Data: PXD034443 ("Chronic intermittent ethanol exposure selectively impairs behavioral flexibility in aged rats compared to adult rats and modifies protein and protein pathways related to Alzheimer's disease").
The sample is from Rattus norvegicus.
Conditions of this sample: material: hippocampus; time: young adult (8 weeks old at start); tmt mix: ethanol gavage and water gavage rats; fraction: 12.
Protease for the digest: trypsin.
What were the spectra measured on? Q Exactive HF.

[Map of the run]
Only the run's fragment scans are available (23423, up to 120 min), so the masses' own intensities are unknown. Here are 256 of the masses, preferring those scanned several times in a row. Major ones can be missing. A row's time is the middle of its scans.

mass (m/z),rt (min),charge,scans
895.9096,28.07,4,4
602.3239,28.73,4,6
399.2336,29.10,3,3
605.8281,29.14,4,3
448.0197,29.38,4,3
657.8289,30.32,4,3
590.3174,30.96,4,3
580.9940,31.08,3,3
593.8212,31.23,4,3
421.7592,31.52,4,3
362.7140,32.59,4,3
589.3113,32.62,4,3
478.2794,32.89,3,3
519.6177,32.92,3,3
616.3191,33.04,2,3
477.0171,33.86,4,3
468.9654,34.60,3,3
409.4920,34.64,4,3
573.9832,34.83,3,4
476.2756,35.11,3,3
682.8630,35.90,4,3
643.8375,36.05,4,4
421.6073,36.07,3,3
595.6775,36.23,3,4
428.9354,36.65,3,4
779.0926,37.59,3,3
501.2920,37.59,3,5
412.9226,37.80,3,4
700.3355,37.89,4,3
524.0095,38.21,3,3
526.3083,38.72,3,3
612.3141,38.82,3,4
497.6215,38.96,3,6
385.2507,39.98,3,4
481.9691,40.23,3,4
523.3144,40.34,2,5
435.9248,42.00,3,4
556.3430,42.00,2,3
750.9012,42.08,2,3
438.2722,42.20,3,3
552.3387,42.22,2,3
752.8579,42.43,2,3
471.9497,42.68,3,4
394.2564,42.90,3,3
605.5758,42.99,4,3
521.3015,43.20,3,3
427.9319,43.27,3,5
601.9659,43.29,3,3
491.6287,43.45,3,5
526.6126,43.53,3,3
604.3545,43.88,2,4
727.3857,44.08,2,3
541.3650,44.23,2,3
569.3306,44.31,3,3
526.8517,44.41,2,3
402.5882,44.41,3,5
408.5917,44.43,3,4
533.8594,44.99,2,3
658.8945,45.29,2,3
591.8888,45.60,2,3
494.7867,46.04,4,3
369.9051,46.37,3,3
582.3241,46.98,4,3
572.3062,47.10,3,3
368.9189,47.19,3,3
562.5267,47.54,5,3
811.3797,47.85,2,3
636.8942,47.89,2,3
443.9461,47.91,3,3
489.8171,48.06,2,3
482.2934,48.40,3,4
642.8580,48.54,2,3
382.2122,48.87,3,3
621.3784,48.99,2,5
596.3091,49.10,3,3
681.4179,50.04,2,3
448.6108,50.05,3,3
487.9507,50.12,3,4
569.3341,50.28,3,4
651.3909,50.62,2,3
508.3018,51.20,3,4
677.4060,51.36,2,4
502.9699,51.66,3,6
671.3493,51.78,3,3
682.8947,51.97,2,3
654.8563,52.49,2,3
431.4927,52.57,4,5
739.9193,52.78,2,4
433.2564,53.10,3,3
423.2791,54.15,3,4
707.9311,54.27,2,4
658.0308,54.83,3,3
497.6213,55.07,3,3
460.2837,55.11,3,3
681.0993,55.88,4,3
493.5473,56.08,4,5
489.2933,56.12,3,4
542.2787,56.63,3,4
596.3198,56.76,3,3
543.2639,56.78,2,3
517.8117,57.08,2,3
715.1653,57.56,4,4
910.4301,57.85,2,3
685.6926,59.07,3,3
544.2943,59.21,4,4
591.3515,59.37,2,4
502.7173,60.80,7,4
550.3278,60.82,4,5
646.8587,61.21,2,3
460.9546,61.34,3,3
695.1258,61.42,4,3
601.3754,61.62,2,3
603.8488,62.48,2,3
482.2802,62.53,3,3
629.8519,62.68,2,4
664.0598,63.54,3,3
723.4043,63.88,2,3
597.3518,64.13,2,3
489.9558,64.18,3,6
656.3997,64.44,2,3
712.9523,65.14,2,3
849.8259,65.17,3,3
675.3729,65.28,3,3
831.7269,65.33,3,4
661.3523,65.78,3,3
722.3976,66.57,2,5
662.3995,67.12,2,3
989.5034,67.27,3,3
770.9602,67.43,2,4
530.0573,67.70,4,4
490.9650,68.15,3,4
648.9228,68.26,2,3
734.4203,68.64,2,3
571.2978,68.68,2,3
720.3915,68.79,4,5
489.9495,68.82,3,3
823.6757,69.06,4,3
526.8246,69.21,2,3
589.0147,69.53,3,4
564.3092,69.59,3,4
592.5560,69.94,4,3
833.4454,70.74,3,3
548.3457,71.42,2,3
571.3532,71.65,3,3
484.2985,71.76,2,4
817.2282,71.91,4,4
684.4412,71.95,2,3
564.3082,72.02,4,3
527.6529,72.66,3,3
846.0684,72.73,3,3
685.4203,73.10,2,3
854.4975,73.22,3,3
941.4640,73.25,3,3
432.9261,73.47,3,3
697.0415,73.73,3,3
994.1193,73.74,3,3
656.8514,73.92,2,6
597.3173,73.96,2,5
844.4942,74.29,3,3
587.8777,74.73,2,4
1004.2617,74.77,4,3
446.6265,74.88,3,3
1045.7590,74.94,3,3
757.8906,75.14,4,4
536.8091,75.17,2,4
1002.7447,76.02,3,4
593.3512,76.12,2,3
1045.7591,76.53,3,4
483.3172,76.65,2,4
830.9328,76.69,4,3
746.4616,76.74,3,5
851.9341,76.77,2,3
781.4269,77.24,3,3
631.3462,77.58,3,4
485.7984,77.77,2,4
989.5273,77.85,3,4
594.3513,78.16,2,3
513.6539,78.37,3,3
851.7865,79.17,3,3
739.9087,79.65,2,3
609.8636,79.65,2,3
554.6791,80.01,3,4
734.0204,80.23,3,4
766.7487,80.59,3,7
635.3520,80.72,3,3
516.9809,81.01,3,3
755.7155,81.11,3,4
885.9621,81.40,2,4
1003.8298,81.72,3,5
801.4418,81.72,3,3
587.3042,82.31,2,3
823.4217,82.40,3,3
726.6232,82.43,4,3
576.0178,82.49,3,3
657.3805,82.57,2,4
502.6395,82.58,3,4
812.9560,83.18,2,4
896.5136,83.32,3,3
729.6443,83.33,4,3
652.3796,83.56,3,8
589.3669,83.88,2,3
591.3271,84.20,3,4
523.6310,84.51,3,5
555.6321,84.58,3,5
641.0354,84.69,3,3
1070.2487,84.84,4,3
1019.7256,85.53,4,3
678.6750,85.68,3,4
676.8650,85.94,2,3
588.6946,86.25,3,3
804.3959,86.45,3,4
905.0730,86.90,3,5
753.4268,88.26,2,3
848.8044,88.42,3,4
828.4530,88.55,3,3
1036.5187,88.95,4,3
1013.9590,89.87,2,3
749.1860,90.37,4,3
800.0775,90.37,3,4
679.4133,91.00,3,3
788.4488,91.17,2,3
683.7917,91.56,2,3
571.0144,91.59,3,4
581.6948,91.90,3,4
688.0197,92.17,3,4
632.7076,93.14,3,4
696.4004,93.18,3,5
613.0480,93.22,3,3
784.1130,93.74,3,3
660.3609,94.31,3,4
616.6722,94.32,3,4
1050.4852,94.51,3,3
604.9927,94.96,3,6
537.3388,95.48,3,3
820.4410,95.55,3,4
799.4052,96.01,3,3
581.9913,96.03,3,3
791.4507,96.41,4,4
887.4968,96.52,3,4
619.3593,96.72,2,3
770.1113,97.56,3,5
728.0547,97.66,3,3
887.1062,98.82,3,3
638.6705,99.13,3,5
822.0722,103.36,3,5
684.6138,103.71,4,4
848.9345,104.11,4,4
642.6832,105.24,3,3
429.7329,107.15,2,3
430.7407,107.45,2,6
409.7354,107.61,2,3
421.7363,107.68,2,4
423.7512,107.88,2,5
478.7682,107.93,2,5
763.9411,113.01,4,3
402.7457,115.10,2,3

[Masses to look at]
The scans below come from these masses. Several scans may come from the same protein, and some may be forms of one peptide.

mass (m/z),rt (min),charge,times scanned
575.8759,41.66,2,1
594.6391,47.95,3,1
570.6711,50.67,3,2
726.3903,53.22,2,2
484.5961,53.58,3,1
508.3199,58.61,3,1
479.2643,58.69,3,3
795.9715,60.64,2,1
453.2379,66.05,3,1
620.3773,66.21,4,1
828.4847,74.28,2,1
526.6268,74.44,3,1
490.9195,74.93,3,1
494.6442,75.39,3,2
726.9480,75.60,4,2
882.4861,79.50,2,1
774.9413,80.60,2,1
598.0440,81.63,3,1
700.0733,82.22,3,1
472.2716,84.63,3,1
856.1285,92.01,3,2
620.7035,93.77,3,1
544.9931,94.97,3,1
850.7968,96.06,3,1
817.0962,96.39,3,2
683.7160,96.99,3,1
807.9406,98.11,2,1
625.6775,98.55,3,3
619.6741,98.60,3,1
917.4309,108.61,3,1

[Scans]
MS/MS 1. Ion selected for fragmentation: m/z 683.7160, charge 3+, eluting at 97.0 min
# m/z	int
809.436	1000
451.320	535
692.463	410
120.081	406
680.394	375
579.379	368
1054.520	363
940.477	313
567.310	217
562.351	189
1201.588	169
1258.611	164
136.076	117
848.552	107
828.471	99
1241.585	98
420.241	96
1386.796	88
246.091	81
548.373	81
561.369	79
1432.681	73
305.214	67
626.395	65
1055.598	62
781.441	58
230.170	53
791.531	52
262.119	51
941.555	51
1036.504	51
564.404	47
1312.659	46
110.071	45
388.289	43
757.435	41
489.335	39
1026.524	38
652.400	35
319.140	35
Peak identities: 451.320 y_1 +K(tmtpro), 579.379 y_2 +Q, 692.463 y_3 +L, 791.531 y_4 +V, 848.552 y_5 +G, 420.241 b_1 +(tmtpro)-D, 567.310 b_2 +F, 680.394 b_3 +L, 809.436 b_4 +E, 940.477 b_5 +M, 1054.520 b_6 +N, 1201.588 b_7 +F, 1258.611 b_8 +G, 561.369 y_2-H2O, 562.351 y_2-NH3, 1036.504 b_6-H2O, 1241.585 b_8-NH3, 652.400 a_3, 781.441 a_4, 1026.524 a_6, 246.091 int MN, 262.119 int NF, 319.140 int NFG, 120.081 immonium F, 305.214 tag ion
Putative peptide: (tmtpro)-DFLEMNFGVLQK(tmtpro)
Probability: 0.99
Protein: Kelch repeat and BTB (POZ) domain containing 3 (Predicted), isoform CRA_a (Kbtbd3, A6KQJ4)

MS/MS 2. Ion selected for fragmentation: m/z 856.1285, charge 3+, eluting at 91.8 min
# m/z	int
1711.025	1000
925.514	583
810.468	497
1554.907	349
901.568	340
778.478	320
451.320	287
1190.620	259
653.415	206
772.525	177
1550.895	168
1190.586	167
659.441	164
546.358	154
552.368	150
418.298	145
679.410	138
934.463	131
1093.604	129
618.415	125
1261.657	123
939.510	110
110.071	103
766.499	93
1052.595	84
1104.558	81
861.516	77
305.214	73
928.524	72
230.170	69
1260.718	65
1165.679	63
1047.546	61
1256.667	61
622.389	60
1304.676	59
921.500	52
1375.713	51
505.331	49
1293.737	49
Peak identities: 451.320 y_1 +K(tmtpro), 552.368 y_2 +T, 653.415 y_3 +T, 766.499 y_4 +L, 622.389 b_3 +(tmtpro)-GFL, 679.410 b_4 +G, 778.478 b_5 +V, 925.514 b_6 +M(ox), 1093.604 b_8 +PA, 1256.667 b_9 +Y, 861.516 b_6-CH4SO, 305.214 tag ion
Putative peptide: (tmtpro)-GFLGVM(ox)PAYSAAEDALTTK(tmtpro)
Probability: 0.99
Protein: Ketimine reductase mu-crystallin (Crym, Q9QYU4)
Another precursor seems to contribute: (tmtpro)-LQLLEPFDK(tmtpro)/2 at m/z 856.02, with 546.358 b_2, 659.441 b_3, 772.525 b_4, 810.468 y_4, 901.568 b_5, 939.510 y_5, 1052.595 y_6, 1165.679 y_7, 1260.718 b_8, 1293.737 y_8

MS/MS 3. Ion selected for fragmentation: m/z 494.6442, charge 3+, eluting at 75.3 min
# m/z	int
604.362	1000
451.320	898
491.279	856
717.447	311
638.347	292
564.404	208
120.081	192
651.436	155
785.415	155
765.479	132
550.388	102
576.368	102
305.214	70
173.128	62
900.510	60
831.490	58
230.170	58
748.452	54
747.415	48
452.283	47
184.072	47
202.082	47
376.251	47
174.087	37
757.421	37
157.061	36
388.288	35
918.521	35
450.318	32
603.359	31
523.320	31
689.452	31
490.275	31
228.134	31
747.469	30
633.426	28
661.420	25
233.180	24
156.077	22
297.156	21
Peak identities: 451.320 y_1 +K(tmtpro), 564.404 y_2 +L, 651.436 y_3 +S, 765.479 y_4 +N, 376.251 b_1 +(tmtpro)-A, 491.279 b_2 +D, 604.362 b_3 +I, 717.447 b_4 +I, 831.490 b_5 +N, 918.521 b_6 +S, 633.426 y_3-H2O, 747.469 y_4-H2O, 748.452 y_4-NH3, 900.510 b_6-H2O, 576.368 a_3, 689.452 a_4, 174.087 int NS-CO, 184.072 int NS-H2O, 202.082 int NS, 228.134 int IN, 305.214 tag ion
Putative peptide: (tmtpro)-ADIINSLK(tmtpro)
Probability: 0.99
Protein: Damage-control phosphatase ARMT1 (Armt1, Q6AYT5)

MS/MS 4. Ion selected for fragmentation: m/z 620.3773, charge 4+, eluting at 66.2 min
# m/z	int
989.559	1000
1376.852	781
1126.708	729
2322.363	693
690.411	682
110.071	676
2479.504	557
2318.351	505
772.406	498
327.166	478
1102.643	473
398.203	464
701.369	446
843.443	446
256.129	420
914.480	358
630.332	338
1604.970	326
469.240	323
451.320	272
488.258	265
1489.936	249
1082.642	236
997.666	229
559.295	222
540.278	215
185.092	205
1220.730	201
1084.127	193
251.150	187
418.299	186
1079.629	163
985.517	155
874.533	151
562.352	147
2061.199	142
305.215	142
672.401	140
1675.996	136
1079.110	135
Peak identities: 451.320 y_1 +K(tmtpro), 997.666 y_3 +NK(tmtpro), 1126.708 y_4 +E, 1376.852 y_6 +HL, 1489.936 y_7 +L, 1604.970 y_8 +D, 1675.996 y_9 +A, 2061.199 y_13, 418.299 b_1 +(tmtpro)-L, 562.352 b_3 +GS, 690.411 b_4 +Q, 874.533 b_6 +LA, 989.559 b_7 +D, 1102.643 b_8 +L, 672.401 b_4-H2O, 251.150 int LH, 110.071 immonium H, 305.215 tag ion
Putative peptide: (tmtpro)-LGSQLADLHLENK(tmtpro)K(tmtpro)
Probability: 0.99
Protein: protein-ribulosamine 3-kinase (Fn3krp, F7F739)

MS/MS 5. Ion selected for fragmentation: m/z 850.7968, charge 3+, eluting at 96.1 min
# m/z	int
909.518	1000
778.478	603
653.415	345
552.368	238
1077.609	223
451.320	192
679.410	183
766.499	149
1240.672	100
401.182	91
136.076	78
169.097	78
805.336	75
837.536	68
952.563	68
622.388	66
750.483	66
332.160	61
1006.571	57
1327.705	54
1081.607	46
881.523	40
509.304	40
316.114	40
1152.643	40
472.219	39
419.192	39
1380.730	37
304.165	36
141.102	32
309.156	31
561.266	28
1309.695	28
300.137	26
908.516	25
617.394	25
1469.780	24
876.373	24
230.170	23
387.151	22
Against scan 2, this peptide measures about 16.00 Da lighter. Shared peaks include that scan's b_3, b_4, b_5, y_1, y_2, y_3 and y_4. Shifted by that mass: scan 2's b_6 to 909.518, b_8 to 1077.609, b_9 to 1240.672.
Peak identities: 451.320 y_1 +K(tmtpro), 552.368 y_2 +T, 653.415 y_3 +T, 766.499 y_4 +L, 837.536 y_5 +A, 952.563 y_6 +D, 1081.607 y_7 +E, 1152.643 y_8 +A, 509.304 b_2 +(tmtpro)-GF, 622.388 b_3 +L, 679.410 b_4 +G, 778.478 b_5 +V, 909.518 b_6 +M, 1006.571 b_7 +P, 1077.609 b_8 +A, 1240.672 b_9 +Y, 1327.705 b_10 +S, 1469.780 b_12 +AA, 1309.695 b_10-H2O, 1380.730 b_11-H2O, 750.483 a_5, 881.523 a_6, 141.102 int PA-CO, 169.097 int PA, 300.137 int MPA, 316.114 int AED, 332.160 int PAY, 387.151 int AAED, 419.192 int PAYS, 561.266 int PAYSAA, 136.076 immonium Y
Putative peptide: (tmtpro)-GFLGVMPAYSAAEDALTTK(tmtpro)
Probability: 0.99
Protein: Ketimine reductase mu-crystallin (Crym, Q9QYU4)

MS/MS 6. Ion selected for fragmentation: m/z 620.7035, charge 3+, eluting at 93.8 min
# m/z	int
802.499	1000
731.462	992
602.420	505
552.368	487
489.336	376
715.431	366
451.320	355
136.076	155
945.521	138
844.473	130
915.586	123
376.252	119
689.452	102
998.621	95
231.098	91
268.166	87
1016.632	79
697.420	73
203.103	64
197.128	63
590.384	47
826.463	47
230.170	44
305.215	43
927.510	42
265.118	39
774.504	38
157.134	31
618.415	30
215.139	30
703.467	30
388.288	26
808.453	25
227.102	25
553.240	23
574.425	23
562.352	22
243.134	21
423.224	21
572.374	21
Peak identities: 451.320 y_1 +K(tmtpro), 552.368 y_2 +T, 715.431 y_3 +Y, 844.473 y_4 +E, 945.521 y_5 +T, 376.252 b_1 +(tmtpro)-A, 489.336 b_2 +L, 602.420 b_3 +I, 731.462 b_4 +E, 802.499 b_5 +A, 915.586 b_6 +I, 1016.632 b_7 +T, 697.420 y_3-H2O, 826.463 y_4-H2O, 927.510 y_5-H2O, 998.621 b_7-H2O, 574.425 a_3, 703.467 a_4, 774.504 a_5, 197.128 int IT-H2O, 203.103 int TE-CO, 215.139 int IT, 231.098 int TE, 243.134 int IE, 265.118 int YT, 136.076 immonium Y, 305.215 tag ion
Putative peptide: (tmtpro)-ALIEAITEYTK(tmtpro)
Probability: 0.99
Protein: Diablo IAP-binding mitochondrial protein (Diablol1, D4A7Z5)

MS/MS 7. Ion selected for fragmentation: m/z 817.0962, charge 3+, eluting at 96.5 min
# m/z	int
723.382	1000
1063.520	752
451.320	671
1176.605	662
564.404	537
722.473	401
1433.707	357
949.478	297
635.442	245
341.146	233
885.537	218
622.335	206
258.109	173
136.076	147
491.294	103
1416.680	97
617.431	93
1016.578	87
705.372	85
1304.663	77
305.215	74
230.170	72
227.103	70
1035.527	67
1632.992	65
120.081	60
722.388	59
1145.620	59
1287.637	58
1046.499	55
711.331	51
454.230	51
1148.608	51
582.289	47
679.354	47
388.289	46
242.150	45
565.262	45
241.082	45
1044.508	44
Peak identities: 451.320 y_1 +K(tmtpro), 564.404 y_2 +I, 635.442 y_3 +A, 722.473 y_4 +S, 885.537 y_5 +Y, 1016.578 y_6 +M, 1145.620 y_7 +E, 491.294 b_1 +(tmtpro)-W, 622.335 b_2 +M, 723.382 b_3 +T, 949.478 b_5 +PE, 1063.520 b_6 +N, 1176.605 b_7 +I, 1304.663 b_8 +Q, 1433.707 b_9 +E, 617.431 y_3-H2O, 705.372 b_3-H2O, 1046.499 b_6-NH3, 1287.637 b_8-NH3, 1416.680 b_9-NH3, 1035.527 a_6, 1148.608 a_7, 227.103 int PE, 242.150 int IQ, 258.109 int QE, 341.146 int PEN, 454.230 int PENI, 582.289 int PENIQ, 711.331 int PENIQE, 136.076 immonium Y, 305.215 tag ion
Putative peptide: (tmtpro)-WMTPENIQEMYSAIK(tmtpro)
Probability: 0.99
Protein: Transmembrane prolyl 4-hydroxylase (P4htm, A6I372)

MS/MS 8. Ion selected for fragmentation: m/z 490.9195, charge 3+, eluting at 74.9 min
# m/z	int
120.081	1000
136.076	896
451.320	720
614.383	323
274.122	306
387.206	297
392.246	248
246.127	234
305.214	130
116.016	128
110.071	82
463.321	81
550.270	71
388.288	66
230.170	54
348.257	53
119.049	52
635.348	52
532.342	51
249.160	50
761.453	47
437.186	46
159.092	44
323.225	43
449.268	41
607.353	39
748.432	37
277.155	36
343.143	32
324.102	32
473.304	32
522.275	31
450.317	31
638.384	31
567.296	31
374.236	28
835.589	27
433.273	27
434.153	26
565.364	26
Peak identities: 451.320 y_1 +K(tmtpro), 614.383 y_2 +Y, 761.453 y_3 +F, 274.122 b_2 +C(cam)I, 387.206 b_3 +L, 550.270 b_4 +Y, 246.127 a_2, 522.275 a_4, 249.160 int LY-CO, 277.155 int LY, 324.102 int YC(cam), 437.186 int LYC(cam), 120.081 immonium F, 136.076 immonium Y, 305.214 tag ion
Putative peptide: C(cam)ILYC(cam)FYK(tmtpro)
Probability: 0.99
Protein: Phospholipid-transporting ATPase (Atp8a1, A6JDA0)

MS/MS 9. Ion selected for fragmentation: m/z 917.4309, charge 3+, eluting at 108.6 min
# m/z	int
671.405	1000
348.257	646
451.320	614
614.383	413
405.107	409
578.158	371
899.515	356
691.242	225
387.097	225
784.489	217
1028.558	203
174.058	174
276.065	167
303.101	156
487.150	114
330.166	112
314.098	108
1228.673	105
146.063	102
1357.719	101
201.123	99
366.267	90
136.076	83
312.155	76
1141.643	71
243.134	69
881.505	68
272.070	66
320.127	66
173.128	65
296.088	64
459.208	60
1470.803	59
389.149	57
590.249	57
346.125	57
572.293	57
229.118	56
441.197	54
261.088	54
Peak identities: 451.320 y_1 +K(tmtpro), 614.383 y_2 +Y, 671.405 y_3 +G, 784.489 y_4 +L, 899.515 y_5 +D, 1028.558 y_6 +E, 1141.643 y_7 +L, 1228.673 y_8 +S, 1357.719 y_9 +E, 1470.803 y_10 +L, 174.058 b_1 +(ac)-M, 303.101 b_2 +E, 578.158 b_4 +C(cam)D, 691.242 b_5 +L, 881.505 y_5-H2O, 146.063 a_1, 173.128 int SL-CO, 201.123 int SL, 229.118 int DL, 243.134 int LE, 261.088 int ME, 276.065 int C(cam)D, 312.155 int TDI-H2O, 330.166 int TDI, 346.125 int ETD, 387.097 int EC(cam)D-H2O, 389.149 int C(cam)DL, 405.107 int EC(cam)D, 459.208 int ETDI, 136.076 immonium Y
Putative peptide: (ac)-MEC(cam)DLMETDILESLEDLGYK(tmtpro)
Probability: 0.99
Protein: Protein FAM98A (Fam98a, Q5FWT1)

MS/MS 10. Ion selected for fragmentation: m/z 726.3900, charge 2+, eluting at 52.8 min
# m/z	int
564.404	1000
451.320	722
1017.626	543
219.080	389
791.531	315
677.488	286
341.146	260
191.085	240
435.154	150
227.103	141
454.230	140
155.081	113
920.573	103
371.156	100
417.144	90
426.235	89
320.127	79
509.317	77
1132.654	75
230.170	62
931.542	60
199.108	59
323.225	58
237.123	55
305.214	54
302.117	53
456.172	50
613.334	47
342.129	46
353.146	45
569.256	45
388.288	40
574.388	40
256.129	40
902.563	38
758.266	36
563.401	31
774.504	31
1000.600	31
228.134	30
Peak identities: 451.320 y_1 +K(tmtpro), 564.404 y_2 +I, 677.488 y_3 +I, 791.531 y_4 +N, 920.573 y_5 +E, 1017.626 y_6 +P, 509.317 y_6²⁺, 1132.654 y_7 +D, 219.080 b_2 +M(ox)A, 320.127 b_3 +T, 435.154 b_4 +D, 774.504 y_4-NH3, 902.563 y_5-H2O, 1000.600 y_6-NH3, 155.081 b_2-CH4SO, 256.129 b_3-CH4SO, 302.117 b_3-H2O, 371.156 b_4-CH4SO, 417.144 b_4-H2O, 758.266 b_7-NH3, 191.085 a_2, 199.108 int PE-CO, 227.103 int PE, 228.134 int NI, 341.146 int PEN, 342.129 int DPE, 454.230 int PENI, 456.172 int DPEN, 305.214 tag ion
Putative peptide: M(ox)ATDPENIIK(tmtpro)
Probability: 0.99
Protein: Synaptophysin (Syp, P07825)

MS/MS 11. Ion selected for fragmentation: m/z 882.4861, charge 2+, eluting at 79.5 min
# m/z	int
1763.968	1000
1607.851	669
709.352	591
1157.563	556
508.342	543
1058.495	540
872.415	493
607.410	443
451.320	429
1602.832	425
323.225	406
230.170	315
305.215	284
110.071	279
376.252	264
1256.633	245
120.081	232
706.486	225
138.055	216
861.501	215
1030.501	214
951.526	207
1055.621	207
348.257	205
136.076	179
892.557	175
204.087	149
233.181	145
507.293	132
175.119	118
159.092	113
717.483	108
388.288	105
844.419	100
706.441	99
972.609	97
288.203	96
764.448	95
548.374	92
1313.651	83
Peak identities: 451.320 y_1 +K(tmtpro), 508.342 y_2 +G, 607.410 y_3 +V, 706.486 y_4 +V, 892.557 y_5 +W, 1055.621 y_6 +Y, 376.252 b_1 +(tmtpro)-A, 507.293 b_2 +M, 709.352 b_4 +SD, 872.415 b_5 +Y, 1058.495 b_6 +W, 1157.563 b_7 +V, 1256.633 b_8 +V, 1313.651 b_9 +G, 348.257 a_1, 844.419 a_5, 1030.501 a_6, 1763.968 p, 136.076 immonium Y, 159.092 immonium W, 305.215 tag ion
Putative peptide: (tmtpro)-AMSDYWVVGK(tmtpro)
Probability: 0.99
Protein: Similar to CG14980-PB, isoform CRA_a (RGD1306410, A6K1I5)

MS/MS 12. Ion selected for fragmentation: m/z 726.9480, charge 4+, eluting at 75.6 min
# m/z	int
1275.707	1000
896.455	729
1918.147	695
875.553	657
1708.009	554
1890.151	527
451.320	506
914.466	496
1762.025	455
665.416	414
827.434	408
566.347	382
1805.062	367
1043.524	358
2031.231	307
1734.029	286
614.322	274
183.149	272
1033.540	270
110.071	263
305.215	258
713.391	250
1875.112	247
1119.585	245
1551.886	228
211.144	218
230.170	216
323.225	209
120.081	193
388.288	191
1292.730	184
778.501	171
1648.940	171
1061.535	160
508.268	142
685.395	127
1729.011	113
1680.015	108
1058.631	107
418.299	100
Peak identities: 451.320 y_1 +K(tmtpro), 566.347 y_2 +D, 665.416 y_3 +V, 778.501 y_4 +L, 875.553 y_5 +P, 418.299 b_1 +(tmtpro)-L, 1058.631 b_6, 305.215 tag ion
Putative peptide: (tmtpro)-LRNELQTDK(tmtpro)PIIPLVDK(tmtpro)
Probability: 0.90
Protein: Damage-control phosphatase ARMT1 (Armt1, Q6AYT5)

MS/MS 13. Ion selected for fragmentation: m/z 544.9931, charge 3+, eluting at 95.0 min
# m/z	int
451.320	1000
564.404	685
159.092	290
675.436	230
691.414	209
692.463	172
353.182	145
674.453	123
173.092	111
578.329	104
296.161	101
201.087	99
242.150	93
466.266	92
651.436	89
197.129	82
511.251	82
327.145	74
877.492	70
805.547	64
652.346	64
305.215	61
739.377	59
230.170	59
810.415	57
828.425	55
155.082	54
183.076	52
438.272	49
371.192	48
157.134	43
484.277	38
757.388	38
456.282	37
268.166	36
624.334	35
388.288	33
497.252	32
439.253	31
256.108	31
Peak identities: 451.320 y_1 +K(tmtpro), 564.404 y_2 +L, 692.463 y_3 +Q, 805.547 y_4 +L, 201.087 b_2 +EA, 371.192 b_4 +LG, 484.277 b_5 +L, 757.388 b_7 +WS, 828.425 b_8 +A, 674.453 y_3-H2O, 675.436 y_3-NH3, 183.076 b_2-H2O, 296.161 b_3-H2O, 353.182 b_4-H2O, 466.266 b_5-H2O, 652.346 b_6-H2O, 739.377 b_7-H2O, 810.415 b_8-H2O, 173.092 a_2, 456.282 a_5, 242.150 int LQ, 159.092 immonium W, 305.215 tag ion
Putative peptide: EALGLWSALQLK(tmtpro)
Probability: 0.99
Protein: protein-ribulosamine 3-kinase (Fn3krp, F7F739)

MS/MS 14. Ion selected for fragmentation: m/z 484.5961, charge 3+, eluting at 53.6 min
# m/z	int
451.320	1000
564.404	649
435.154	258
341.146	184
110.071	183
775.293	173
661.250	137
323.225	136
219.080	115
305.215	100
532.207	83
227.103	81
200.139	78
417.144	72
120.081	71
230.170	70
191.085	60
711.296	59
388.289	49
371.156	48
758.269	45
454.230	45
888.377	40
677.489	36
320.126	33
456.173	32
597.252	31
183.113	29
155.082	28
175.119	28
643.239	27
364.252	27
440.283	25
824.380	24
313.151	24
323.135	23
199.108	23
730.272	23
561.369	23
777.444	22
The same neutral mass as scan 10, in a different charge state. Recurring here: that scan's b_2, b_3, b_4, y_1, y_2 and y_3.
Peak identities: 451.320 y_1 +K(tmtpro), 564.404 y_2 +I, 677.489 y_3 +I, 219.080 b_2 +M(ox)A, 320.126 b_3 +T, 435.154 b_4 +D, 532.207 b_5 +P, 661.250 b_6 +E, 775.293 b_7 +N, 888.377 b_8 +I, 155.082 b_2-CH4SO, 371.156 b_4-CH4SO, 417.144 b_4-H2O, 597.252 b_6-CH4SO, 643.239 b_6-H2O, 711.296 b_7-CH4SO, 758.269 b_7-NH3, 824.380 b_8-CH4SO, 191.085 a_2, 199.108 int PE-CO, 227.103 int PE, 323.135 int PEN-H2O, 341.146 int PEN, 454.230 int PENI, 456.173 int DPEN, 305.215 tag ion
Putative peptide: M(ox)ATDPENIIK(tmtpro)
Probability: 0.99
Protein: Synaptophysin (Syp, P07825)

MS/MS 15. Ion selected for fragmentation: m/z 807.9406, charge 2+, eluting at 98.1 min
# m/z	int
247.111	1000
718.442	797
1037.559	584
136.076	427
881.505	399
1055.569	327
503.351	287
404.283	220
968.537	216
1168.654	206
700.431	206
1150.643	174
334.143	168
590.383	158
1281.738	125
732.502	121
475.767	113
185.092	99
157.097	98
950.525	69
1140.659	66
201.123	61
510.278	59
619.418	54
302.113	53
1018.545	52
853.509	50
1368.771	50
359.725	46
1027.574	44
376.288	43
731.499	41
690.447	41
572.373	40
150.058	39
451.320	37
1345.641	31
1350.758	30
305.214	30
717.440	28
Peak identities: 150.058 y_1 +M, 247.111 y_2 +P, 334.143 y_3 +S, 404.283 b_1 +(tmtpro)-V, 503.351 b_2 +V, 590.383 b_3 +S, 718.442 b_4 +Q, 881.505 b_5 +Y, 968.537 b_6 +S, 1055.569 b_7 +S, 1168.654 b_8 +L, 1281.738 b_9 +L, 1368.771 b_10 +S, 572.373 b_3-H2O, 700.431 b_4-H2O, 950.525 b_6-H2O, 1037.559 b_7-H2O, 1150.643 b_8-H2O, 1350.758 b_10-H2O, 376.288 a_1, 690.447 a_4, 853.509 a_5, 1027.574 a_7, 1140.659 a_8, 157.097 int SP-CO, 185.092 int SP, 201.123 int SL, 136.076 immonium Y, 305.214 tag ion
Putative peptide: (tmtpro)-VVSQYSSLLSPM
Probability: 0.99
Protein: T-complex protein 1 subunit delta (Cct4, Q7TPB1)

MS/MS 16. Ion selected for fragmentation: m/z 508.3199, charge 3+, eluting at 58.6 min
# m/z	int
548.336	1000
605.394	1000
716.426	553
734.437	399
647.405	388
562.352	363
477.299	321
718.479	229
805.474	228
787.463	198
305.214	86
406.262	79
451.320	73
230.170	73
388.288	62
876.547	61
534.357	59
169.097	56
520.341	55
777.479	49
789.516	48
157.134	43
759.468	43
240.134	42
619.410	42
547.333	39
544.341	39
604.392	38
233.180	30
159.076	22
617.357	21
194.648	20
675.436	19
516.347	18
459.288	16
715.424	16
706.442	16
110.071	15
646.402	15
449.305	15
Peak identities: 451.320 y_1 +K(tmtpro), 534.357 y_2 +T(-h2o), 605.394 y_3 +A, 718.479 y_4 +I, 789.516 y_5 +A, 876.547 y_6 +S, 406.262 b_1 +(tmtpro)-T, 477.299 b_2 +A, 548.336 b_3 +A, 647.405 b_4 +V, 734.437 b_5 +S, 805.474 b_6 +A, 516.347 y_2-H2O, 459.288 b_2-H2O, 716.426 b_5-H2O, 787.463 b_6-H2O, 449.305 a_2, 520.341 a_3, 619.410 a_4, 706.442 a_5, 777.479 a_6, 159.076 int SA, 305.214 tag ion
Putative peptide: (tmtpro)-TAAVSAIAT(-h2o)K(tmtpro)
Probability: 0.90
Protein: Ketimine reductase mu-crystallin (Crym, Q9QYU4)

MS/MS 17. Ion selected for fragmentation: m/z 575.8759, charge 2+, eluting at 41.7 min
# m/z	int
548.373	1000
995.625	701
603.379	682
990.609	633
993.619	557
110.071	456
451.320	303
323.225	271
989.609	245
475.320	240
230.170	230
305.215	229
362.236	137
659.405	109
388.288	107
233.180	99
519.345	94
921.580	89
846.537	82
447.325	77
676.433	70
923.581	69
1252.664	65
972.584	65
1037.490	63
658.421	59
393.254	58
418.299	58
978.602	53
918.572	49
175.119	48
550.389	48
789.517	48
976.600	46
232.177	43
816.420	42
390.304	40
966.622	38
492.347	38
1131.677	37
Peak identities: no assignments
Putative peptide: unassigned

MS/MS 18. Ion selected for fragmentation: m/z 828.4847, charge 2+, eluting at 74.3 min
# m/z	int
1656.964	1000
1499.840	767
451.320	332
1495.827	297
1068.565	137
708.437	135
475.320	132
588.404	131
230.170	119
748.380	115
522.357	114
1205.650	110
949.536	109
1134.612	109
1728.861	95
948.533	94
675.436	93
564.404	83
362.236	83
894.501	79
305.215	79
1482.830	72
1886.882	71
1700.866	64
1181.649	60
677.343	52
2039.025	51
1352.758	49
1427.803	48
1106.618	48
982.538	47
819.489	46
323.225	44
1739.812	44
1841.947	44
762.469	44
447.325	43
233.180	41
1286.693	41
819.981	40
Peak identities: 451.320 y_1 +K(tmtpro), 522.357 y_2 +A, 708.437 y_3 +W, 894.501 y_5 +GE, 1068.565 y_7 +SS, 1181.649 y_8 +L, 362.236 b_1 +(tmtpro)-G, 475.320 b_2 +L, 588.404 b_3 +L, 675.436 b_4 +S, 762.469 b_5 +S, 819.489 b_6 +G, 948.533 b_7 +E, 1134.612 b_8 +W, 1205.650 b_9 +A, 447.325 a_2, 1106.618 a_8, 305.215 tag ion, 949.536 b_7 M+1
Putative peptide: (tmtpro)-GLLSSGEWAK(tmtpro)
Probability: 0.99
Protein: Malonyl-CoA decarboxylase, mitochondrial (Mlycd, Q920F5)

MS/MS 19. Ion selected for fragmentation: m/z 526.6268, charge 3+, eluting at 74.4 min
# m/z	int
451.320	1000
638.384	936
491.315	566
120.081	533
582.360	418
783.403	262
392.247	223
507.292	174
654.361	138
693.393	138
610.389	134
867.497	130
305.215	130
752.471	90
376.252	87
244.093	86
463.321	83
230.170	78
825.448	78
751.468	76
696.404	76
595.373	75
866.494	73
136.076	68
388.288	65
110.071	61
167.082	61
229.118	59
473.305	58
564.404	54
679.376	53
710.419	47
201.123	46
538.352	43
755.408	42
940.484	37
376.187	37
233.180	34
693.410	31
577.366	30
Peak identities: 451.320 y_1 +K(tmtpro), 582.360 y_2 +M, 696.404 y_3 +N, 376.252 b_1 +(tmtpro)-A, 507.292 b_2 +M, 654.361 b_3 +F, 783.403 b_4 +E, 679.376 y_3-NH3, 755.408 a_4, 201.123 int EV-CO, 229.118 int EV, 376.187 int FEV, 120.081 immonium F, 305.215 tag ion
Putative peptide: (tmtpro)-AMFEVNMK(tmtpro)
Probability: 0.99
Protein: Kelch repeat and BTB (POZ) domain containing 3 (Predicted), isoform CRA_a (Kbtbd3, A6KQJ4)
Another precursor seems to contribute: (tmtpro)-SVFLDQMK(tmtpro)/3 at m/z 525.97, with 491.315 b_2, 638.384 b_3, 710.419 y_3, 751.468 b_4, 825.448 y_4, 866.494 b_5

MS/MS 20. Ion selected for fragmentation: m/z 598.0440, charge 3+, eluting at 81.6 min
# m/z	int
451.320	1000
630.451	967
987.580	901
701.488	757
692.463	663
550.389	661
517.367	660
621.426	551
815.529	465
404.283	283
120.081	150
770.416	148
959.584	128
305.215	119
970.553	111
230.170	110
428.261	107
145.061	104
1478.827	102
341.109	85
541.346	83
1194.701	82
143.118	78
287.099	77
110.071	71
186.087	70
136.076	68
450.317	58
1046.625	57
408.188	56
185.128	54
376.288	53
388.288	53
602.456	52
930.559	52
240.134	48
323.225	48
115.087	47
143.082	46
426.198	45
Peak identities: 451.320 y_1 +K(tmtpro), 550.389 y_2 +V, 621.426 y_3 +A, 692.463 y_4 +A, 404.283 b_1 +(tmtpro)-V, 517.367 b_2 +L, 630.451 b_3 +I, 701.488 b_4 +A, 815.529 b_5 +N, 930.559 b_6 +N(deam), 987.580 b_7 +G, 970.553 b_7-NH3, 376.288 a_1, 602.456 a_3, 959.584 a_7, 115.087 int AA-CO, 143.082 int AA, 185.128 int IA, 186.087 int AN, 287.099 int NN(deam)G, 305.215 tag ion
Putative peptide: (tmtpro)-VLIANN(deam)GIAAVK(tmtpro)
Probability: 0.98
Protein: Acetyl-CoA carboxylase 1 (Acaca, P11497)

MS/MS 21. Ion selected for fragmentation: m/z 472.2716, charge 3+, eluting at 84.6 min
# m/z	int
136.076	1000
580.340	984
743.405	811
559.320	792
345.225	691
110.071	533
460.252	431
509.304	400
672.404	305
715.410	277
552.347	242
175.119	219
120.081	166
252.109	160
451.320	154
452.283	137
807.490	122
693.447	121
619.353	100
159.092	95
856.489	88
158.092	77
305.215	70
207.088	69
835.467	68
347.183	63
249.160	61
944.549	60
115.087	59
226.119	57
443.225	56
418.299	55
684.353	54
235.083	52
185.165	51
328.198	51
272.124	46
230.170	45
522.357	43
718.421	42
Peak identities: 175.119 y_1 +R, 345.225 y_3 +GL, 460.252 y_4 +D, 559.320 y_5 +V, 672.404 y_6 +I, 835.467 y_7 +Y, 452.283 b_1 +(tmtpro)-F, 509.304 b_2 +G, 580.340 b_3 +A, 743.405 b_4 +Y, 856.489 b_5 +I, 158.092 y_1-NH3, 328.198 y_3-NH3, 443.225 y_4-NH3, 552.347 a_3, 715.410 a_4, 272.124 int VDG, 120.081 immonium F, 136.076 immonium Y, 305.215 tag ion
Putative peptide: (tmtpro)-FGAYIVDGLR
Probability: 0.99
Protein: Acetyl-CoA carboxylase 1 (Acaca, P11497)

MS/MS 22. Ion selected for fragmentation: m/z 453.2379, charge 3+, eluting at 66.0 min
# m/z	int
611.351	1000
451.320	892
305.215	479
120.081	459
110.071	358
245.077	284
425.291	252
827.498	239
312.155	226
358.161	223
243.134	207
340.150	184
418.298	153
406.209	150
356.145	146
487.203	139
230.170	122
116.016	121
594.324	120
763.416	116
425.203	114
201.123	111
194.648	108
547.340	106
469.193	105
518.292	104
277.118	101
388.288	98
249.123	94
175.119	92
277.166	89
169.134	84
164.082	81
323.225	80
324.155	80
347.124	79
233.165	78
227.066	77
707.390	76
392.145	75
Peak identities: 451.320 y_1 +K(tmtpro), 611.351 y_2 +C(cam), 245.077 b_2 +ED, 358.161 b_3 +I, 487.203 b_4 +E, 594.324 y_2-NH3, 227.066 b_2-H2O, 340.150 b_3-H2O, 469.193 b_4-H2O, 243.134 int IE, 249.123 int EF-CO, 277.118 int EF, 120.081 immonium F, 305.215 tag ion
Putative peptide: EDIEFIC(cam)K(tmtpro)
Probability: 0.99
Protein: T-complex protein 1 subunit delta (Cct4, Q7TPB1)

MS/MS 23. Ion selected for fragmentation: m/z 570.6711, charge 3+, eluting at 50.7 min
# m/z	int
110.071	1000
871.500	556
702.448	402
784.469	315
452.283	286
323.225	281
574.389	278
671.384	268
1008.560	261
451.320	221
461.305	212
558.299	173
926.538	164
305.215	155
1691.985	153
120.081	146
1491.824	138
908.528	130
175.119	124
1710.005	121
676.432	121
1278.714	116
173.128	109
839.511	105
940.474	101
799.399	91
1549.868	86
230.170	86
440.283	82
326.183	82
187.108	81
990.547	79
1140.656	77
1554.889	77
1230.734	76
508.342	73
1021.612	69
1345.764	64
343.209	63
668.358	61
Peak identities: 175.119 y_1 +R, 343.209 y_3 +PA, 558.299 y_5 +SQ, 671.384 y_6 +L, 784.469 y_7 +L, 871.500 y_8 +S, 1008.560 y_9 +H, 461.305 b_2 +(tmtpro)-VG, 574.389 b_3 +I, 702.448 b_4 +Q, 839.511 b_5 +H, 926.538 b_6 +S, 326.183 y_3-NH3, 990.547 y_9-H2O, 908.528 b_6-H2O, 1021.612 b_7-H2O, 1710.005 p, 110.071 immonium H, 305.215 tag ion
Putative peptide: (tmtpro)-VGIQHSLLSQPAR
Probability: 0.99
Protein: Polymerase delta-interacting protein 3 (Poldip3, A6HT84)

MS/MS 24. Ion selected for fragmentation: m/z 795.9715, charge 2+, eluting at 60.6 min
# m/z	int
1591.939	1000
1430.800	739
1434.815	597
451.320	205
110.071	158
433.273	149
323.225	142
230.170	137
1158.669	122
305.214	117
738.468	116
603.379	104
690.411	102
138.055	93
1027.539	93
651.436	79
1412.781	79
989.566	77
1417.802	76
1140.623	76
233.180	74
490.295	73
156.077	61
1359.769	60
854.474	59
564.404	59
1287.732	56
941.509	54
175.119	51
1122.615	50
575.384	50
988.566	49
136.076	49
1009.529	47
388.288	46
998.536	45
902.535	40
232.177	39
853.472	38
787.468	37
Peak identities: 451.320 y_1 +K(tmtpro), 564.404 y_2 +L, 651.436 y_3 +S, 738.468 y_4 +S, 988.566 y_6 +SY, 1158.669 y_8 +GL, 433.273 b_1 +(tmtpro)-Q, 490.295 b_2 +G, 603.379 b_3 +L, 690.411 b_4 +S, 853.472 b_5 +Y, 1027.539 b_7 +SS, 1140.623 b_8 +L, 1009.529 b_7-H2O, 1122.615 b_8-H2O, 575.384 a_3, 136.076 immonium Y, 305.214 tag ion
Putative peptide: (tmtpro)-QGLSYSSLK(tmtpro)
Probability: 0.99
Protein: Interleukin-1 receptor accessory protein (Il1rap, Q63621)

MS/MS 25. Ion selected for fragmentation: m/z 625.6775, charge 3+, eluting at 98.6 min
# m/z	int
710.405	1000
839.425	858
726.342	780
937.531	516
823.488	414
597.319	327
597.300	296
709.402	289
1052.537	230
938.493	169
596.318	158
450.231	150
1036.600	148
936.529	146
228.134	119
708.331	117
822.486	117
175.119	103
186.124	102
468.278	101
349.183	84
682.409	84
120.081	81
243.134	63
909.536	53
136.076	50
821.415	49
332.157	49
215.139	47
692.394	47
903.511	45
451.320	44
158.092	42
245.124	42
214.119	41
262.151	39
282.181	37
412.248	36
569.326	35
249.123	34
Peak identities: 175.119 y_1 +R, 262.151 y_2 +S, 349.183 y_3 +S, 450.231 y_4 +T, 597.300 y_5 +F, 726.342 y_6 +E, 839.425 y_7 +L, 938.493 y_8 +V, 1052.537 y_9 +N, 468.278 b_1 +(tmtpro)-Y, 597.319 b_2 +E, 710.405 b_3 +L, 823.488 b_4 +L, 937.531 b_5 +N, 1036.600 b_6 +V, 158.092 y_1-NH3, 245.124 y_2-NH3, 332.157 y_3-NH3, 708.331 y_6-H2O, 821.415 y_7-H2O, 692.394 b_3-H2O, 569.326 a_2, 682.409 a_3, 909.536 a_5, 186.124 int NV-CO, 214.119 int NV, 215.139 int EL-CO, 228.134 int LN, 243.134 int EL, 249.123 int FT, 120.081 immonium F, 136.076 immonium Y
Putative peptide: (tmtpro)-YELLNVLEFTSSR
Probability: 0.99
Protein: Phospholipid-transporting ATPase (Atp8a1, A6JDA0)

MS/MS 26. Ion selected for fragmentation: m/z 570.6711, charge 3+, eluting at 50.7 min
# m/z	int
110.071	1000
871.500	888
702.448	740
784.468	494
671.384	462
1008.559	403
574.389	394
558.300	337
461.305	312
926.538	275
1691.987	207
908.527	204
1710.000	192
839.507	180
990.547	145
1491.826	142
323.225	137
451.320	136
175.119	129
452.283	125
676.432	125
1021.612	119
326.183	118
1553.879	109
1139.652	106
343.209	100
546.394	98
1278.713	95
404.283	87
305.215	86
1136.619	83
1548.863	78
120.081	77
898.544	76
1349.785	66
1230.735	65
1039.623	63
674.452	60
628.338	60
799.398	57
The same precursor as scan 23 and at about the same time. The peaks in common include that scan's b_6, y_1, y_3, y_5, y_6, y_7, y_8 and y_9.
Peak identities: 175.119 y_1 +R, 343.209 y_3 +PA, 558.300 y_5 +SQ, 671.384 y_6 +L, 784.468 y_7 +L, 871.500 y_8 +S, 1008.559 y_9 +H, 1136.619 y_10 +Q, 404.283 b_1 +(tmtpro)-V, 461.305 b_2 +G, 574.389 b_3 +I, 702.448 b_4 +Q, 839.507 b_5 +H, 926.538 b_6 +S, 1039.623 b_7 +L, 326.183 y_3-NH3, 990.547 y_9-H2O, 908.527 b_6-H2O, 1021.612 b_7-H2O, 1349.785 b_10-H2O, 546.394 a_3, 674.452 a_4, 898.544 a_6, 1710.000 p, 110.071 immonium H, 305.215 tag ion
Putative peptide: (tmtpro)-VGIQHSLLSQPAR
Probability: 0.99
Protein: Polymerase delta-interacting protein 3 (Poldip3, A6HT84)

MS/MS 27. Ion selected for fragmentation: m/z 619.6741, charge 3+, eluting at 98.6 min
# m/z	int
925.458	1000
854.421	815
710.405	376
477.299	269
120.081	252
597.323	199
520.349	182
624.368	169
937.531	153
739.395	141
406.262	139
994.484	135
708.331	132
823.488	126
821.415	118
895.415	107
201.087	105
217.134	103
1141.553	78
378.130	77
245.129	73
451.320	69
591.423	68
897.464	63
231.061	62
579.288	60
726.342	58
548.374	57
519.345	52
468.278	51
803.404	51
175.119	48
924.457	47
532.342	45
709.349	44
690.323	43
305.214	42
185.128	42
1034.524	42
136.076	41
Peak identities: 175.119 y_1 +R, 579.288 y_5, 708.331 y_6 +E, 821.415 y_7 +L, 1034.524 y_9 +NV, 468.278 b_1 +(tmtpro)-Y, 597.323 b_2 +E, 710.405 b_3 +L, 823.488 b_4 +L, 937.531 b_5 +N, 690.323 y_6-H2O, 803.404 y_7-H2O, 120.081 immonium F, 136.076 immonium Y, 305.214 tag ion
Putative peptide: (tmtpro)-YELLNVLEFT(-h2o)SSR
Probability: 0.45
Other contenders: (tmtpro)-YELLNVLEFTS(-h2o)SR, probability 0.30; (tmtpro)-YELLNVLEFTSS(-h2o)R, probability 0.10
The fragments leave the site open.
Protein: Phospholipid-transporting ATPase (Atp8a1, A6JDA0)

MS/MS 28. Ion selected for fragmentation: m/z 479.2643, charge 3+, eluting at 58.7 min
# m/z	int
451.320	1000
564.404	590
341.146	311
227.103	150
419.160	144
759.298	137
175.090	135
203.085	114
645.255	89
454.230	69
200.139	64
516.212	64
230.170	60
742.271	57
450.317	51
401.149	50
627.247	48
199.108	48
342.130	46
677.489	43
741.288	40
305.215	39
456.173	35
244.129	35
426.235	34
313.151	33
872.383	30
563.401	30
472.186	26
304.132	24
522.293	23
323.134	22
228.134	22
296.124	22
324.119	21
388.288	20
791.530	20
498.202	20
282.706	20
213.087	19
Against scan 10, this peptide measures about 15.99 Da lighter. Shared peaks include scan 10's y_1, y_2, y_3 and y_4. Shifted by that mass: scan 10's b_2 to 203.085, b_3 to 304.132, b_4 to 419.160.
Peak identities: 451.320 y_1 +K(tmtpro), 564.404 y_2 +I, 282.706 y_2²⁺, 677.489 y_3 +I, 791.530 y_4 +N, 203.085 b_2 +MA, 304.132 b_3 +T, 419.160 b_4 +D, 516.212 b_5 +P, 645.255 b_6 +E, 759.298 b_7 +N, 872.383 b_8 +I, 401.149 b_4-H2O, 498.202 b_5-H2O, 627.247 b_6-H2O, 741.288 b_7-H2O, 742.271 b_7-NH3, 175.090 a_2, 199.108 int PE-CO, 200.139 int NI-CO, 213.087 int DP, 227.103 int PE, 228.134 int NI, 323.134 int PEN-H2O, 324.119 int DPE-H2O, 341.146 int PEN, 342.130 int DPE, 454.230 int PENI, 456.173 int DPEN, 305.215 tag ion
Putative peptide: MATDPENIIK(tmtpro)
Probability: 0.99
Protein: Synaptophysin (Syp, P07825)

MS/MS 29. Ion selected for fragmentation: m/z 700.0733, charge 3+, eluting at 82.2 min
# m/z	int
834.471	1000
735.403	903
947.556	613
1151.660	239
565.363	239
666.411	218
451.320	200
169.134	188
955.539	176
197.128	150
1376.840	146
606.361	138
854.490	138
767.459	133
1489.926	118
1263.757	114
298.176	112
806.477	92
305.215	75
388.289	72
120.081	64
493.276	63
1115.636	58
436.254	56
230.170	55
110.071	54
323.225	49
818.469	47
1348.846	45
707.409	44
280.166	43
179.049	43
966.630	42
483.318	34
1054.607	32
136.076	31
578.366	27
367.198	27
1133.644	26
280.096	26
Peak identities: 451.320 y_1 +K(tmtpro), 565.363 y_2 +N, 666.411 y_3 +T, 767.459 y_4 +T, 854.490 y_5 +S, 955.539 y_6 +T, 1054.607 y_7 +V, 1151.660 y_8 +P, 436.254 b_1 +(tmtpro)-M, 493.276 b_2 +G, 606.361 b_3 +L, 735.403 b_4 +E, 834.471 b_5 +V, 947.556 b_6 +I, 1133.644 y_8-H2O, 578.366 a_3, 707.409 a_4, 806.477 a_5, 169.134 int PV-CO, 197.128 int PV, 280.166 int PVT-H2O, 298.176 int PVT, 305.215 tag ion
Putative peptide: (tmtpro)-MGLEVIPVTSTTNK(tmtpro)
Probability: 0.99
Protein: Pre-mRNA 3'-end-processing factor FIP1 (Fip1l1, Q5U317)

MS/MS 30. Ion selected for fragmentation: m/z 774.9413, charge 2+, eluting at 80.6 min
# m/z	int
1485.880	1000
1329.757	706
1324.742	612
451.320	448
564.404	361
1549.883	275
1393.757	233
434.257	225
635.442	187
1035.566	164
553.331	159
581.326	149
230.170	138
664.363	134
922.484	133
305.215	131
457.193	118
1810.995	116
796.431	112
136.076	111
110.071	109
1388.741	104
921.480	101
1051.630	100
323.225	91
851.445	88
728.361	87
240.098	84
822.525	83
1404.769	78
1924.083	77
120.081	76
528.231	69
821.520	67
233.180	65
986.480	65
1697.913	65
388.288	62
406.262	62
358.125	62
Peak identities: 451.320 y_1 +K(tmtpro), 564.404 y_2 +L, 635.442 y_3 +A, 821.520 y_4 +W, 434.257 b_1 +(tmtpro)-E, 581.326 b_2 +F, 728.361 b_3 +M(ox), 1051.630 y_6-CH4SO, 664.363 b_3-CH4SO, 921.480 b_5-CH4SO, 406.262 a_1, 553.331 a_2, 120.081 immonium F, 305.215 tag ion
Putative peptide: (tmtpro)-EFM(ox)WALK(tmtpro)
Probability: 0.99
Protein: Myotrophin (Mtpn, P62775)

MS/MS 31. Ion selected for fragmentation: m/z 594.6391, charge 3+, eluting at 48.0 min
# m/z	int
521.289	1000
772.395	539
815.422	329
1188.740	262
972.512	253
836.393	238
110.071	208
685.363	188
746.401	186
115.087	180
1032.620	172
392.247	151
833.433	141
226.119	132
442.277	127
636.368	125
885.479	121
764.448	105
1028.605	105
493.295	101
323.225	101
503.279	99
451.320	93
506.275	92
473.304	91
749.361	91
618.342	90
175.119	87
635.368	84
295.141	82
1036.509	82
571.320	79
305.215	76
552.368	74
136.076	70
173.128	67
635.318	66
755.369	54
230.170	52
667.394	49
Peak identities: 175.119 y_1 +R, 506.275 y_4 +ALM(ox), 635.318 y_5 +E, 749.361 y_6 +N, 836.393 y_7 +S, 1036.509 y_9 +SL, 392.247 b_1 +(tmtpro)-S, 521.289 b_2 +E, 618.342 b_3 +P, 746.401 b_4 +Q, 833.433 b_5 +S, 442.277 y_4-CH4SO, 571.320 y_5-CH4SO, 685.363 y_6-CH4SO, 772.395 y_7-CH4SO, 885.479 y_8-CH4SO, 972.512 y_9-CH4SO, 503.279 b_2-H2O, 815.422 b_5-H2O, 493.295 a_2, 226.119 int PQ, 305.215 tag ion
Putative peptide: (tmtpro)-SEPQSLSNEALM(ox)R
Probability: 0.99
Protein: Diablo IAP-binding mitochondrial protein (Diablol1, D4A7Z5)

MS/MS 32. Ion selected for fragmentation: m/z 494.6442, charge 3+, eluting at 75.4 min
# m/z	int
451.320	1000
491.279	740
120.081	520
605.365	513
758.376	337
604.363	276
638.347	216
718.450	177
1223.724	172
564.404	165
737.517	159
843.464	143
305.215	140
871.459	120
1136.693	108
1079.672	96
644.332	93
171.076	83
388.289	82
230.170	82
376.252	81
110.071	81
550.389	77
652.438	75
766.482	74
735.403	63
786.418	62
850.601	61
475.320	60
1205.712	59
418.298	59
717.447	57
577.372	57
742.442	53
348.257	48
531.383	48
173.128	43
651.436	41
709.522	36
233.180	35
The same precursor as scan 3 and at about the same time. Recurring here: that scan's b_1, b_2, b_3, b_4, y_1, y_2 and y_3.
Peak identities: 451.320 y_1 +K(tmtpro), 564.404 y_2 +L, 651.436 y_3 +S, 376.252 b_1 +(tmtpro)-A, 491.279 b_2 +D, 604.363 b_3 +I, 717.447 b_4 +I, 348.257 a_1, 305.215 tag ion
Putative peptide: (tmtpro)-ADIINSLK(tmtpro)
Probability: 0.99
Protein: Damage-control phosphatase ARMT1 (Armt1, Q6AYT5)

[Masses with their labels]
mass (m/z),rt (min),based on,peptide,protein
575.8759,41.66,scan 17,unknown,-
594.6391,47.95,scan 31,(tmtpro)-SEPQSLSNEALM(ox)R,Diablol1
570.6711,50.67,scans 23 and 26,(tmtpro)-VGIQHSLLSQPAR,Poldip3
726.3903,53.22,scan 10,M(ox)ATDPENIIK(tmtpro),Syp
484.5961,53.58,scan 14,M(ox)ATDPENIIK(tmtpro),Syp
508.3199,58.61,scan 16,(tmtpro)-TAAVSAIAT(-h2o)K(tmtpro),Crym
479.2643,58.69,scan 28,MATDPENIIK(tmtpro),Syp
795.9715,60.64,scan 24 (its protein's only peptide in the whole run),(tmtpro)-QGLSYSSLK(tmtpro),Il1rap (rests on one peptide)
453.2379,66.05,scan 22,EDIEFIC(cam)K(tmtpro),Cct4
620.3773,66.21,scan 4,(tmtpro)-LGSQLADLHLENK(tmtpro)K(tmtpro),Fn3krp
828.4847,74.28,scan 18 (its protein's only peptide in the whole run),(tmtpro)-GLLSSGEWAK(tmtpro),Mlycd (rests on one peptide)
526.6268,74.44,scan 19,(tmtpro)-AMFEVNMK(tmtpro),Kbtbd3
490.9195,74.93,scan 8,C(cam)ILYC(cam)FYK(tmtpro),Atp8a1
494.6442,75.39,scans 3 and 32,(tmtpro)-ADIINSLK(tmtpro),Armt1
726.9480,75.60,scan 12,(tmtpro)-LRNELQTDK(tmtpro)PIIPLVDK(tmtpro),Armt1
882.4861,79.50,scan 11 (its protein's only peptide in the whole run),(tmtpro)-AMSDYWVVGK(tmtpro),"Similar to CG14980-PB, isoform CRA_a (A6K1I5) (rests on one peptide)"
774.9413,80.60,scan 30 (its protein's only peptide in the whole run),(tmtpro)-EFM(ox)WALK(tmtpro),Mtpn (rests on one peptide)
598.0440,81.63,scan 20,(tmtpro)-VLIANN(deam)GIAAVK(tmtpro),Acaca
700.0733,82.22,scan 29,(tmtpro)-MGLEVIPVTSTTNK(tmtpro),Fip1l1
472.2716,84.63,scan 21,(tmtpro)-FGAYIVDGLR,Acaca
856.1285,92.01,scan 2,(tmtpro)-GFLGVM(ox)PAYSAAEDALTTK(tmtpro),Crym
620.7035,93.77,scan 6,(tmtpro)-ALIEAITEYTK(tmtpro),Diablol1
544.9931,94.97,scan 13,EALGLWSALQLK(tmtpro),Fn3krp
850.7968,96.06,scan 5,(tmtpro)-GFLGVMPAYSAAEDALTTK(tmtpro),Crym
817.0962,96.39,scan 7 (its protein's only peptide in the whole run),(tmtpro)-WMTPENIQEMYSAIK(tmtpro),P4htm (rests on one peptide)
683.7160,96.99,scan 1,(tmtpro)-DFLEMNFGVLQK(tmtpro),Kbtbd3
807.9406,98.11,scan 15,(tmtpro)-VVSQYSSLLSPM,Cct4
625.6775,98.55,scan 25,(tmtpro)-YELLNVLEFTSSR,Atp8a1
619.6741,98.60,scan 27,(tmtpro)-YELLNVLEFT(-h2o)SSR (site uncertain),Atp8a1
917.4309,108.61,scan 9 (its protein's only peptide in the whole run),(ac)-MEC(cam)DLMETDILESLEDLGYK(tmtpro),Fam98a (rests on one peptide)

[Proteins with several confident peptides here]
- Scans 1 and 19: 2 peptides of Kelch repeat and BTB (POZ) domain containing 3 (Predicted), isoform CRA_a (Kbtbd3, A6KQJ4). These scans cover residues 75-82 and 185-196 of its 607 residues.
- Scans 2, 5 and 16: 2 peptides of Ketimine reductase mu-crystallin (Crym, Q9QYU4). These scans cover residues 57-75 and 119-128 of its 313 residues.
- Scans 3, 12 and 32: 2 peptides of Damage-control phosphatase ARMT1 (Armt1, Q6AYT5). These scans cover residues 65-81 and 207-214 of its 439 residues.
- Scans 4 and 13: 2 peptides of protein-ribulosamine 3-kinase (Fn3krp, F7F739). These scans cover residues 629-642 and 714-725 of its 835 residues.
- Scans 6 and 31: 2 peptides of Diablo IAP-binding mitochondrial protein (Diablol1, D4A7Z5). These scans cover residues 78-90 and 110-120 of its 253 residues.
- Scans 8, 25 and 27: 2 peptides of Phospholipid-transporting ATPase (Atp8a1, A6JDA0). These scans cover residues 526-538 and 782-789 of its 1088 residues.
- Scans 15 and 22: 2 peptides of T-complex protein 1 subunit delta (Cct4, Q7TPB1). These scans cover residues 175-186 and 331-338 of its 539 residues.
- Scans 20 and 21: 2 peptides of Acetyl-CoA carboxylase 1 (Acaca, P11497). These scans cover residues 120-131 and 2062-2071 of its 2345 residues.